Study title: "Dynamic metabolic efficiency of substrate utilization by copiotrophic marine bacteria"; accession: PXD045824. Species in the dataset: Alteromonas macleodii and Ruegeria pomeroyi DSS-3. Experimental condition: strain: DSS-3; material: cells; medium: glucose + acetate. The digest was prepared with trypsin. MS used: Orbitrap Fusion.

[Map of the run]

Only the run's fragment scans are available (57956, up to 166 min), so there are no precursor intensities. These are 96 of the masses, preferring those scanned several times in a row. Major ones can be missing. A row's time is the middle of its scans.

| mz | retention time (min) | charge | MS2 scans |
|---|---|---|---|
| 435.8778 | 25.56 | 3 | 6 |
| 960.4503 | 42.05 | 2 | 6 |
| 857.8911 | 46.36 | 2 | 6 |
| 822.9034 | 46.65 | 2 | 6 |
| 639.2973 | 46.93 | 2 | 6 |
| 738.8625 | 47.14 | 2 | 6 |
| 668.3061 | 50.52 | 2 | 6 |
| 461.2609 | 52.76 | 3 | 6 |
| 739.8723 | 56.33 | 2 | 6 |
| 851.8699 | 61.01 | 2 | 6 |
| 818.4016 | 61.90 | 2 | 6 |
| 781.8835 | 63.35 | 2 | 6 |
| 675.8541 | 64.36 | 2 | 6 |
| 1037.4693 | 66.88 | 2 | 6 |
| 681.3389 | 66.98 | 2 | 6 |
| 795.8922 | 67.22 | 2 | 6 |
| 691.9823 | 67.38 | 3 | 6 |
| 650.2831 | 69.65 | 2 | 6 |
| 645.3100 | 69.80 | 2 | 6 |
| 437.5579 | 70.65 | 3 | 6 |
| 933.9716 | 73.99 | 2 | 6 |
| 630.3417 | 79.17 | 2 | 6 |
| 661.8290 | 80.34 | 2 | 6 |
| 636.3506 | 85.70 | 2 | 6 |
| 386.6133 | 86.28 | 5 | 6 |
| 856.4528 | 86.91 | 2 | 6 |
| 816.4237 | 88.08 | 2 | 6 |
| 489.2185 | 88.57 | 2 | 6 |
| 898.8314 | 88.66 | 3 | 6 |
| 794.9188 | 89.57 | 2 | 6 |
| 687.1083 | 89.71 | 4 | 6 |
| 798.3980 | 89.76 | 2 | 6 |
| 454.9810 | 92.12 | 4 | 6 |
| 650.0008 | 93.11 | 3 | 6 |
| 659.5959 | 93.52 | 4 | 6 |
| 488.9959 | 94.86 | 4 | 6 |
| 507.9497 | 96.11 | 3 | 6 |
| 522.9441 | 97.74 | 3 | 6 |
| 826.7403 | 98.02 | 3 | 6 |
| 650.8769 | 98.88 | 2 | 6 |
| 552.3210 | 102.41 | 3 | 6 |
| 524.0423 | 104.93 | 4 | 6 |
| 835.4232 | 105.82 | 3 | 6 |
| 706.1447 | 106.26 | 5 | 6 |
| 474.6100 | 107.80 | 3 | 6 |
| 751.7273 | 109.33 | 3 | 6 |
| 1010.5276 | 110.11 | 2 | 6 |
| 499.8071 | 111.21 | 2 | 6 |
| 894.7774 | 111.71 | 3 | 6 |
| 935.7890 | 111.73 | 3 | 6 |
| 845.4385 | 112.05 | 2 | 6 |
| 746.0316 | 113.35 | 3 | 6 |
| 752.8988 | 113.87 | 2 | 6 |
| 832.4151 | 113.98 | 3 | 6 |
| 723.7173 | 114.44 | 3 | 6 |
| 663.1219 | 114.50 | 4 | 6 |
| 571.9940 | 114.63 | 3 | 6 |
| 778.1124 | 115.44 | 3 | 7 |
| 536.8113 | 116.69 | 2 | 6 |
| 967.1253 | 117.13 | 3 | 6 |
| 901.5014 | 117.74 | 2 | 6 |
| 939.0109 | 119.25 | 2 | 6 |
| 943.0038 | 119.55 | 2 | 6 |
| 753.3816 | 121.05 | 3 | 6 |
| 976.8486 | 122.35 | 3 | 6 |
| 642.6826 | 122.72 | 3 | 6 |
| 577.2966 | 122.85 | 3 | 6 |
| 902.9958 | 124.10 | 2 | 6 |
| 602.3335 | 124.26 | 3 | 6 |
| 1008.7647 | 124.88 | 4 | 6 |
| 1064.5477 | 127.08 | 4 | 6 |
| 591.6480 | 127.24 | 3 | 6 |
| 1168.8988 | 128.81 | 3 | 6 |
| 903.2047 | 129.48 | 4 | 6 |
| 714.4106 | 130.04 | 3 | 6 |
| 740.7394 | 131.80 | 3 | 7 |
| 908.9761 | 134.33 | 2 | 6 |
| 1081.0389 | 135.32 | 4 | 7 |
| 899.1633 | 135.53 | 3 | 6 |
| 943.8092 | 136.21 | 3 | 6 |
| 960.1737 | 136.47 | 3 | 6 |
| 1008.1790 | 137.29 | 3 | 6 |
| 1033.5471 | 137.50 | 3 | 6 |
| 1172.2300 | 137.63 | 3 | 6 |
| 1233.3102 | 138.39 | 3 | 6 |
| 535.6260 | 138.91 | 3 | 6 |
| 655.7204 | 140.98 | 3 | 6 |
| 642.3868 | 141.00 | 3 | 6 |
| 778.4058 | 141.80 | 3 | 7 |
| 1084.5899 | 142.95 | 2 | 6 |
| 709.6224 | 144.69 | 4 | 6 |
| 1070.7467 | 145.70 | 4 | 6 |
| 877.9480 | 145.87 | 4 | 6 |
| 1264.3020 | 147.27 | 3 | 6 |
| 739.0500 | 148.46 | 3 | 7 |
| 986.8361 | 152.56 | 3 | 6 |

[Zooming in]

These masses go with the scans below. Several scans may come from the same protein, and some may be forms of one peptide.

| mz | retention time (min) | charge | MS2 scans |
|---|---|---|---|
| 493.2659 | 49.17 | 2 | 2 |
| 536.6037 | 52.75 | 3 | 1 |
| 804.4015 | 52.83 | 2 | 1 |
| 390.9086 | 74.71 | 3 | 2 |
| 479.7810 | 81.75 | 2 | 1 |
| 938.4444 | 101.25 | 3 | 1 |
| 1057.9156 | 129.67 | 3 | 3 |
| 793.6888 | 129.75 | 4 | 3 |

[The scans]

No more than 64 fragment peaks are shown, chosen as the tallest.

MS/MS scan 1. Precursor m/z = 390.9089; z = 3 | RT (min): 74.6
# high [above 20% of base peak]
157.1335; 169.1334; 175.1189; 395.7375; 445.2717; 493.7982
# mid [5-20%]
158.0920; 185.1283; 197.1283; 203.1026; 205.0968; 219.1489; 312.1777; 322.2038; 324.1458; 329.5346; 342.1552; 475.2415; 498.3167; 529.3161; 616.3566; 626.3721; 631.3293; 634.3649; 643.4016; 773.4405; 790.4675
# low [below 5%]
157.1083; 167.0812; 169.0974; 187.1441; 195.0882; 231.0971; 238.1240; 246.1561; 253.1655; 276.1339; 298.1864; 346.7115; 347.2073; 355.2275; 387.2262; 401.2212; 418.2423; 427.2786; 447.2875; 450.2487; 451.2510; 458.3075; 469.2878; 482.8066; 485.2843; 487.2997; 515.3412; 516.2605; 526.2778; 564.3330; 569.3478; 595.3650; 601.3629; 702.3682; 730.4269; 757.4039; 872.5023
Proposed peptide: LAPVFGAALRR (0.99)
Fragment ions: 395.7375 y7^2+, 169.1334 int. PV-CO, 445.2717 y8^2+, 493.7982 y9^2+, 175.1189 y1, 157.1335 a2, 197.1283 int. PV, 329.5346 y9^3+, 185.1283 b2, 626.3721 y6-NH3, 322.2038 y6^2+, 773.4405 y7-NH3, 790.4675 y7, 643.4016 y6, 529.3161 y10^2+, 205.0968 int. FG, 158.0920 y1-NH3, 498.3167 y4-NH3, 276.1339 int. FGA, 569.3478 y5-NH3, 169.0974 int. AP, 485.2843 y9-NH3^2+, 387.2262 y7-NH3^2+, 872.5023 y8-NH3, 515.3412 y4, 401.2212 int. PVFG, 427.2786 y3-NH3, 157.1083 y1-H2O

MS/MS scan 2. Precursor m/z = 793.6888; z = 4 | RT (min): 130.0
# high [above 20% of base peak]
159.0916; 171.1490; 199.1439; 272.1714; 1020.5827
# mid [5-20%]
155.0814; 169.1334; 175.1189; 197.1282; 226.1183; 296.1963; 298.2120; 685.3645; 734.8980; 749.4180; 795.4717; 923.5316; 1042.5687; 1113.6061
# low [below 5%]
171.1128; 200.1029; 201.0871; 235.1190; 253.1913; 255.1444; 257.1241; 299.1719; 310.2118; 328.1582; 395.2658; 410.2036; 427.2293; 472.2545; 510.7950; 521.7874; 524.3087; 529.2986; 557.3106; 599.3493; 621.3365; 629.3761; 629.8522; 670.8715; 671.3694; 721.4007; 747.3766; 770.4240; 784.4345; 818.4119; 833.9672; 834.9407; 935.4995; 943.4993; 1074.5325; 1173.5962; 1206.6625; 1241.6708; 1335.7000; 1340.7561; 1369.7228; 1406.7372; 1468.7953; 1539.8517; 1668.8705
Proposed peptide: VVVPVVPHVADQVAQQVAEWPGAPVLVDPR (0.90)
Fragment ions: 272.1714 y2, 199.1439 b2, 1020.5827 y10, 159.0916 immonium W, 171.1490 a2, 795.4717 y7, 197.1282 int. VP, 298.2120 b3, 226.1183 int. PGA, 296.1963 int. VVP, 175.1189 y1, 169.1334 int. VP-CO, 923.5316 y9, 155.0814 int. PG, 524.3087 int. PVLVD, 510.7950 y10^2+, 257.1241 int. QQ, 1206.6625 y11, 201.0871 int. AE, 200.1029 int. AQ, 255.1444 y2-NH3, 599.3493 y5, 235.1190 int. PH, 629.3761 int. PVVPHV, 1406.7372 y13, 171.1128 int. VA, 310.2118 int. PVL, 1335.7000 y12, 833.9672 b16^2+, 427.2293 int. QVAQ, 299.1719 int. QVA, 395.2658 b4

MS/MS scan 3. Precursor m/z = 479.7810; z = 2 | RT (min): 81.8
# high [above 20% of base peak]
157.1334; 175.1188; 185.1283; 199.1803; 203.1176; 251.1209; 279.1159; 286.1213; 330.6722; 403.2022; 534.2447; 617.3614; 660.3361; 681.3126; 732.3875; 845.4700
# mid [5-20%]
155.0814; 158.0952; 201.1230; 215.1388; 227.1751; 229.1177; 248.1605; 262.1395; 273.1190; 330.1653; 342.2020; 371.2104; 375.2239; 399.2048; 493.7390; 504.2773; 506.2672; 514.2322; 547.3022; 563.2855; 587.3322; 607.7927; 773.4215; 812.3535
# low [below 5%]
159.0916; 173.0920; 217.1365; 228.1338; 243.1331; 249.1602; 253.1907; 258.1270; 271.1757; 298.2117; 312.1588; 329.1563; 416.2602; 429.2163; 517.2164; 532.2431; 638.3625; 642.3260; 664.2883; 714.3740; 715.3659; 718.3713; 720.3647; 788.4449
Proposed peptide: IIDLTLDR (0.85)
Fragment ions: 732.3875 y6, 199.1803 a2, 175.1188 y1, 617.3614 y5, 845.4700 y7, 504.2773 y4, 227.1751 b2, 342.2020 b3, 330.1653 int. DLT, 273.1190 y2-NH3, 715.3659 y6-NH3, 714.3740 y6-H2O
Looks chimeric with: FMFMGNGR/2 at m/z 480.22, with 279.1159 b2, 403.2022 y4, 534.2447 y5, 681.3126 y6, 812.3535 y7

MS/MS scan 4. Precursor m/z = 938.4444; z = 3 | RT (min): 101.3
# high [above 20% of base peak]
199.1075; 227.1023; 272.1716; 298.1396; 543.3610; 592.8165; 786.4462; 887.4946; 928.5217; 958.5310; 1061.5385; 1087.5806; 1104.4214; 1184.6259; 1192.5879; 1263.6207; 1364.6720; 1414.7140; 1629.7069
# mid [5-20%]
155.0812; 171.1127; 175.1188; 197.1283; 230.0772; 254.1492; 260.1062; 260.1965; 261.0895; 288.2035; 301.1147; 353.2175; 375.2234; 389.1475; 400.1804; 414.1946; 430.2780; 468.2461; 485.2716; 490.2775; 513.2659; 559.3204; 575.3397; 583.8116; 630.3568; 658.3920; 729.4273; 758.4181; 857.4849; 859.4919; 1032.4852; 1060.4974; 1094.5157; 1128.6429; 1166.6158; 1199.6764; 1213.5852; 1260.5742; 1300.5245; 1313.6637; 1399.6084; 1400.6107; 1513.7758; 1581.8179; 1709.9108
Proposed peptide: AGMEC(cam)DFVGHPVVTEPEATGADIAALR (0.99)
Fragment ions: 1184.6259 y12, 786.4462 y8, 887.4946 y9, 958.5310 y10, 543.3610 y5, 227.1023 int. EP, 592.8165 y12^2+, 298.1396 int. PEA, 1104.4214 b10, 1629.7069 b15, 1087.5806 y11, 1414.7140 y14, 199.1075 int. EP-CO, 175.1188 y1, 1709.9108 y17, 658.3920 y6, 430.2780 y4, 260.1062 b3, 583.8116 y12-H2O^2+, 729.4273 y7, 197.1283 int. PV, 261.0895 int. ME, 389.1475 b4, 1513.7758 y15, 1313.6637 y13, 1400.6107 b13 isotope, 1399.6084 b13, 288.2035 y2, 1300.5245 b12, 1166.6158 y12-H2O
Looks chimeric with: VADNITAMSDGNLTVDLK/2 at m/z 938.97, with 171.1127 b2, 260.1965 y2, 375.2234 y3, 400.1804 b4, 513.2659 b5, 575.3397 y5, 859.4919 y8, 1192.5879 y11, 1263.6207 y12, 1364.6720 y13

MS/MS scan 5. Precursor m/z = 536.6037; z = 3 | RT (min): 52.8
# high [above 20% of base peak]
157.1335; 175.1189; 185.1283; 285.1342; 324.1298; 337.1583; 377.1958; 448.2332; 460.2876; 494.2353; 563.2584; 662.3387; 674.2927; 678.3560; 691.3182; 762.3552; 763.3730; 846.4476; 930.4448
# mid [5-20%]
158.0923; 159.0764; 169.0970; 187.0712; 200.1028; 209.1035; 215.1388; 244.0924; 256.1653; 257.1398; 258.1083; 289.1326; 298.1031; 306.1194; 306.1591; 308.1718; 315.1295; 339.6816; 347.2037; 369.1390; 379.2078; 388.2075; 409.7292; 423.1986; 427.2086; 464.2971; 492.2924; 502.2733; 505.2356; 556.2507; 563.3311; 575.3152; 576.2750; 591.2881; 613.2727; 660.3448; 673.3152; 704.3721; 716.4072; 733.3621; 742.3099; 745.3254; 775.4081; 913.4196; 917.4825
Proposed peptide: LAAVHADPAAQDAAMR (0.99)
Fragment ions: 563.2584 y5, 448.2332 y4, 678.3560 b7, 691.3182 y6, 175.1189 y1, 762.3552 y7, 324.1298 int. HAD, 846.4476 b9, 674.2927 y6-NH3, 377.1958 y3, 930.4448 y9, 185.1283 b2, 157.1335 a2, 337.1583 y6-H2O^2+, 306.1591 y2, 289.1326 y2-NH3, 308.1718 int. AVH, 492.2924 b5, 339.6816 b7^2+, 244.0924 int. QD, 917.4825 b10, 209.1035 int. HA, 158.0923 y1-NH3, 775.4081 b8, 258.1083 int. DAA, 379.2078 int. AAVH, 187.0712 int. AD, 200.1028 int. AQ, 315.1295 int. AQD, 423.1986 int. VHAD, 256.1653 b3, 563.3311 b6, 388.2075 b8^2+, 660.3448 b7-H2O, 913.4196 y9-NH3, 169.0970 int. PA, 745.3254 y7-NH3, 159.0764 int. AD-CO, 464.2971 a5
Looks chimeric with: HFAAEGETTSDLATR/3 at m/z 535.92, with 285.1342 b2, 347.2037 y3, 427.2086 b4, 460.2876 y4, 556.2507 b5, 575.3152 y5, 613.2727 b6, 742.3099 b7

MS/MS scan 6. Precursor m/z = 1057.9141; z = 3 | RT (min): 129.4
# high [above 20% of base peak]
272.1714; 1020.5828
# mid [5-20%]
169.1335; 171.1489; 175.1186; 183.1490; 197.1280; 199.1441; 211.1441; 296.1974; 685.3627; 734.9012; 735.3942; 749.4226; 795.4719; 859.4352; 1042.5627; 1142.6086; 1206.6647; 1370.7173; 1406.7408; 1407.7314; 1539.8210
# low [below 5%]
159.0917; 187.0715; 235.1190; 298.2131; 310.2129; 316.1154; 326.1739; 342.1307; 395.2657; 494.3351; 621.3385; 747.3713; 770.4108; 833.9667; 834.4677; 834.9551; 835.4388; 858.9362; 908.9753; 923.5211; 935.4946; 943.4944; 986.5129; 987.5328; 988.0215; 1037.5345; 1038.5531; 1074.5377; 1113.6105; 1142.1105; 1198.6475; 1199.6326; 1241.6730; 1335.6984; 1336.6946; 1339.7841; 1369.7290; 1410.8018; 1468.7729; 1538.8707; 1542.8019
Same neutral mass as scan 2, at another charge. Shared peaks include scan 2's y1, y2, y7, y9, y10, y11, y12 and y13.
Proposed peptide: VVVPVVPHVADQVAQQVAEWPGAPVLVDPR (0.99)
Fragment ions: 272.1714 y2, 1020.5828 y10, 199.1441 b2, 175.1186 y1, 197.1280 int. VP, 1206.6647 y11, 296.1974 int. VVP, 795.4719 y7, 1406.7408 y13, 171.1489 a2, 169.1335 int. VP-CO, 159.0917 immonium W, 1336.6946 y12 isotope, 1339.7841 b13, 834.4677 b16^2+ isotope, 1335.6984 y12, 923.5211 y9, 1410.8018 b14, 187.0715 int. AD, 298.2131 b3, 310.2129 int. PVL, 833.9667 b16^2+, 1538.8707 b15, 395.2657 b4, 494.3351 b5, 235.1190 int. PH

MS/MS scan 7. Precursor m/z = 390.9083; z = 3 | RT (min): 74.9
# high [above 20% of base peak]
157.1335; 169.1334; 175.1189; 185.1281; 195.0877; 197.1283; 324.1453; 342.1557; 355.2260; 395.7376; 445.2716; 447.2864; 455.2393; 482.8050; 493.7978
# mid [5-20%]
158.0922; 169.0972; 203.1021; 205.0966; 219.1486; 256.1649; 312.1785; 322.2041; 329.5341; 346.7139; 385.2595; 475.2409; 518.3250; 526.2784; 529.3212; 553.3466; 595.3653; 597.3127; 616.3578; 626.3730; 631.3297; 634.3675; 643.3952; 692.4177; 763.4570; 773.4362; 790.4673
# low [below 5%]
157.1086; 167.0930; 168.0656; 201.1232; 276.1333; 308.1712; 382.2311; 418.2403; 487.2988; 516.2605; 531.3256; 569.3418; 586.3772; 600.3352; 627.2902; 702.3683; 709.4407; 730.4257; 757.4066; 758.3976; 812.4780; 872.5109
The same precursor as scan 1 and at about the same time. Shared peaks include that scan's y6, y6^2+, y7, y7^2+, y8^2+, y9^2+, y9^3+ and y10^2+.
Proposed peptide: LAPVFGAALRR (0.99)
Fragment ions: 395.7376 y7^2+, 445.2716 y8^2+, 175.1189 y1, 169.1334 int. PV-CO, 493.7978 y9^2+, 157.1335 a2, 197.1283 int. PV, 185.1281 b2, 329.5341 y9^3+, 626.3730 y6-NH3, 773.4362 y7-NH3, 322.2041 y6^2+, 790.4673 y7, 643.3952 y6, 158.0922 y1-NH3, 529.3212 y10^2+, 205.0966 int. FG, 256.1649 int. AAL, 169.0972 int. AP, 276.1333 int. FGA, 872.5109 y8-NH3, 586.3772 y5, 157.1086 y1-H2O

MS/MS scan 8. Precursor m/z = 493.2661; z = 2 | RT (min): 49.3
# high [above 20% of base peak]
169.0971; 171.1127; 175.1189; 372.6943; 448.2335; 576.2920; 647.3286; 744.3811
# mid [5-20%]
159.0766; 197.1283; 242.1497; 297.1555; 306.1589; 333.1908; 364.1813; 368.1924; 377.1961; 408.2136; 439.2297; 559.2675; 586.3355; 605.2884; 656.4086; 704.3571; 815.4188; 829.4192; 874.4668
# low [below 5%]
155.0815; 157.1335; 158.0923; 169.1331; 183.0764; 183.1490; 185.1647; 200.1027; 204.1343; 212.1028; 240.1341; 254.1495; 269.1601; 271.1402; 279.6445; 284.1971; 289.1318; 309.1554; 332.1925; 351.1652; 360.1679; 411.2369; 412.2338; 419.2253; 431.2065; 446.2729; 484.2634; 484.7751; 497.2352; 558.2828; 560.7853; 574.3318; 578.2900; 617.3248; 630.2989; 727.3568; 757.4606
Proposed peptide: GLAPAQAAMR (0.99)
Fragment ions: 744.3811 y7, 171.1127 b2, 647.3286 y6, 372.6943 y7^2+, 576.2920 y5, 448.2335 y4, 169.0971 int. AP, 175.1189 y1, 297.1555 int. PAQ, 815.4188 y8, 377.1961 y3, 242.1497 b3, 559.2675 y5-NH3, 368.1924 int. APAQ, 364.1813 y7-NH3^2+, 439.2297 int. PAQAA, 408.2136 y8^2+, 306.1589 y2, 727.3568 y7-NH3, 200.1027 int. AQ, 289.1318 y2-NH3, 158.0923 y1-NH3, 271.1402 int. AQA, 630.2989 y6-NH3, 360.1679 y3-NH3, 240.1341 int. APA, 484.2634 precursor-H2O^2+, 431.2065 y4-NH3

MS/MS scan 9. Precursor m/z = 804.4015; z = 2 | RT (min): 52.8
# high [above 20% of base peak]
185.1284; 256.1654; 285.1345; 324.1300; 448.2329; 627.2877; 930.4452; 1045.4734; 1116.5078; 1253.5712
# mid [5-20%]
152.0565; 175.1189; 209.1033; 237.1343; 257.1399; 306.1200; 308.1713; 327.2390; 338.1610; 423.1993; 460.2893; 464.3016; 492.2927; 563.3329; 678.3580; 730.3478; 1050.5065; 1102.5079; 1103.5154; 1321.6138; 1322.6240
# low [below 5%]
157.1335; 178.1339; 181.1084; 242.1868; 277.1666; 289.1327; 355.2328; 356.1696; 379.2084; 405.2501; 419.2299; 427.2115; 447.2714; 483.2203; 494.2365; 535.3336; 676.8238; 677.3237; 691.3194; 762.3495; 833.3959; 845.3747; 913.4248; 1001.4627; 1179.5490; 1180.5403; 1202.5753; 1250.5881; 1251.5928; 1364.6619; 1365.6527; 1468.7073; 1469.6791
The same neutral mass as scan 5, at another charge and at about the same time. Recurring here: scan 5's b5, b6, b7, y1, y4, y6, y7 and y9.
Proposed peptide: LAAVHADPAAQDAAMR (0.99)
Fragment ions: 930.4452 y9, 256.1654 b3, 1116.5078 y11, 1045.4734 y10, 448.2329 y4, 627.2877 y12^2+, 185.1284 b2, 324.1300 int. HAD, 1253.5712 y12, 492.2927 b5, 678.3580 b7, 209.1033 int. HA, 175.1189 y1, 563.3329 b6, 327.2390 a4, 237.1343 int. VH, 308.1713 int. AVH, 423.1993 int. VHAD, 157.1335 a2, 379.2084 int. AAVH, 181.1084 int. HA-CO, 762.3495 y7, 355.2328 b4, 833.3959 y8, 677.3237 y13^2+ isotope, 535.3336 a6, 676.8238 y13^2+, 691.3194 y6, 483.2203 int. PAAQD, 913.4248 y9-NH3, 289.1327 y2-NH3
Looks chimeric with: HFAAEGETTSDLATR/2 at m/z 803.38, with 285.1345 b2, 356.1696 b3, 427.2115 b4, 460.2893 y4, 1050.5065 y10, 1179.5490 y11, 1250.5881 y12, 1321.6138 y13

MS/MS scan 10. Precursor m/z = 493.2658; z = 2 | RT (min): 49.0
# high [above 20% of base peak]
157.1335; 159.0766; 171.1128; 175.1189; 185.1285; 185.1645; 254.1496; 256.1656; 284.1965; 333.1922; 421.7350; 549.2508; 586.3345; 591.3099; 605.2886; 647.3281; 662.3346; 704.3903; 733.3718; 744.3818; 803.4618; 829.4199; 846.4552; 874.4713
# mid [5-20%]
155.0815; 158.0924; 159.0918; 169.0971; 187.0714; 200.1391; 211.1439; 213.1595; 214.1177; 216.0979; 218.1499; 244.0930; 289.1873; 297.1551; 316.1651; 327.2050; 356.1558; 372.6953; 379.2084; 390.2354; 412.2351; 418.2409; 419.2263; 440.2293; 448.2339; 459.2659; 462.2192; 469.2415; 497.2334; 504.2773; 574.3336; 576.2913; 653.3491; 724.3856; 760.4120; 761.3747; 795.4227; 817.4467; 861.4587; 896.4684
Same precursor as scan 8 and at about the same time. Shared peaks include scan 8's b2, y1, y4, y5, y6, y7 and y7^2+.
Proposed peptide: GLAPAQAAMR (0.90)
Fragment ions: 171.1128 b2, 744.3818 y7, 175.1189 y1, 647.3281 y6, 372.6953 y7^2+, 576.2913 y5, 448.2339 y4, 158.0924 y1-NH3

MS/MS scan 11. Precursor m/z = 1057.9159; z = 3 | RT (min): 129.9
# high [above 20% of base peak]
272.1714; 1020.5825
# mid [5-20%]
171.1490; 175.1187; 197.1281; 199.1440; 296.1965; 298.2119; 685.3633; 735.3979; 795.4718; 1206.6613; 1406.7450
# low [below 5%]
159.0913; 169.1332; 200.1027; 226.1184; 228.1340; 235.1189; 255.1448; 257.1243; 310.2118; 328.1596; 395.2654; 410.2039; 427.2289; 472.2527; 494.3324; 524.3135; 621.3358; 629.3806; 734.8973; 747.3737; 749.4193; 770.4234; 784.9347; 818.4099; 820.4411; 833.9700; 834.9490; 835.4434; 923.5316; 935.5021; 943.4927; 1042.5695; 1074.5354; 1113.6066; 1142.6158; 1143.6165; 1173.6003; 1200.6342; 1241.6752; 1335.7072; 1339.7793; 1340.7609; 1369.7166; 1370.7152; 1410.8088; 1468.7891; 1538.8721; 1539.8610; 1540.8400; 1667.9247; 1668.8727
The same neutral mass as scan 2, in a different charge state and at about the same time. Recurring here: scan 2's y1, y2, y7, y9, y10, y11, y12 and y13.
Proposed peptide: VVVPVVPHVADQVAQQVAEWPGAPVLVDPR (0.99)
Fragment ions: 272.1714 y2, 1020.5825 y10, 199.1440 b2, 795.4718 y7, 296.1965 int. VVP, 1206.6613 y11, 175.1187 y1, 197.1281 int. VP, 1406.7450 y13, 171.1490 a2, 298.2119 b3, 169.1332 int. VP-CO, 923.5316 y9, 1335.7072 y12, 1410.8088 b14, 159.0913 immonium W, 1339.7793 b13, 494.3324 b5, 395.2654 b4, 257.1243 int. QQ, 1538.8721 b15, 235.1189 int. PH, 833.9700 b16^2+, 226.1184 int. PGA, 310.2118 int. PVL, 328.1596 int. AQQ, 427.2289 int. QVAQ, 200.1027 int. AQ, 629.3806 int. PVVPHV, 255.1448 y2-NH3, 228.1340 int. QV

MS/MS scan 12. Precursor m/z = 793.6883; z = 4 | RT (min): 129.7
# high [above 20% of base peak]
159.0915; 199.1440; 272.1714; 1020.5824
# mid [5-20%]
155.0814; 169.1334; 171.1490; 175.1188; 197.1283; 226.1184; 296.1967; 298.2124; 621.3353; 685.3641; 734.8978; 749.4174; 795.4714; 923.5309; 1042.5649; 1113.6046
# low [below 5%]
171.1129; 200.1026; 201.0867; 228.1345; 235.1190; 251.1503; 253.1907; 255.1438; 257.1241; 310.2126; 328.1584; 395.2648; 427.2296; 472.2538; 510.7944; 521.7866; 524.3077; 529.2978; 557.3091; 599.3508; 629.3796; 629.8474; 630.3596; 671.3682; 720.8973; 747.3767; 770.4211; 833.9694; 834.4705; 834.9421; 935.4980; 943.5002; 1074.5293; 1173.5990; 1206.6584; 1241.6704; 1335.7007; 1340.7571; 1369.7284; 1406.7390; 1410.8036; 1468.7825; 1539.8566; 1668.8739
Same neutral mass as scan 11, at another charge and at about the same time. Recurring here: scan 11's y1, y2, y7, y9, y10, y11, y12 and y13.
Proposed peptide: VVVPVVPHVADQVAQQVAEWPGAPVLVDPR (0.90)
Fragment ions: 272.1714 y2, 199.1440 b2, 1020.5824 y10, 159.0915 immonium W, 171.1490 a2, 795.4714 y7, 197.1283 int. VP, 175.1188 y1, 298.2124 b3, 226.1184 int. PGA, 296.1967 int. VVP, 169.1334 int. VP-CO, 923.5309 y9, 155.0814 int. PG, 510.7944 y10^2+, 524.3077 int. PVLVD, 1206.6584 y11, 257.1241 int. QQ, 201.0867 int. AE, 200.1026 int. AQ, 599.3508 y5, 1406.7390 y13, 328.1584 int. AQQ, 235.1190 int. PH, 629.3796 int. PVVPHV, 834.4705 b16^2+ isotope, 1335.7007 y12, 228.1345 int. QV, 255.1438 y2-NH3, 395.2648 b4, 171.1129 int. VA, 1410.8036 b14, 310.2126 int. PVL, 427.2296 int. QVAQ, 833.9694 b16^2+

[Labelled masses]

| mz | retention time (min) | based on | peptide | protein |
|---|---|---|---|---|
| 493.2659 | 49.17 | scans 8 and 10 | GLAPAQAAMR | lpxB |
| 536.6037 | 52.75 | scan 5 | LAAVHADPAAQDAAMR | lpxB |
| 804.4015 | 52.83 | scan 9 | LAAVHADPAAQDAAMR | lpxB |
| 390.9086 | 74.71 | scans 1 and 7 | LAPVFGAALRR | lpxB |
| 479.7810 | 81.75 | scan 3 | IIDLTLDR | folC |
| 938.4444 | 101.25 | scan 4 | AGMEC(cam)DFVGHPVVTEPEATGADIAALR | lpxB |
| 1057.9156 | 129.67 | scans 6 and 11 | VVVPVVPHVADQVAQQVAEWPGAPVLVDPR | lpxB |
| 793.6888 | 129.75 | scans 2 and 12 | VVVPVVPHVADQVAQQVAEWPGAPVLVDPR | lpxB |

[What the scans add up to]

- Scans 1, 2, 4, 5, 6, 7, 8, 9, 10, 11 and 12: 5 peptides of Lipid-A-disaccharide synthase (lpxB, Q5LSU1). These scans cover residues 168-194, 219-229, 239-278 and 359-374 of its 401 residues.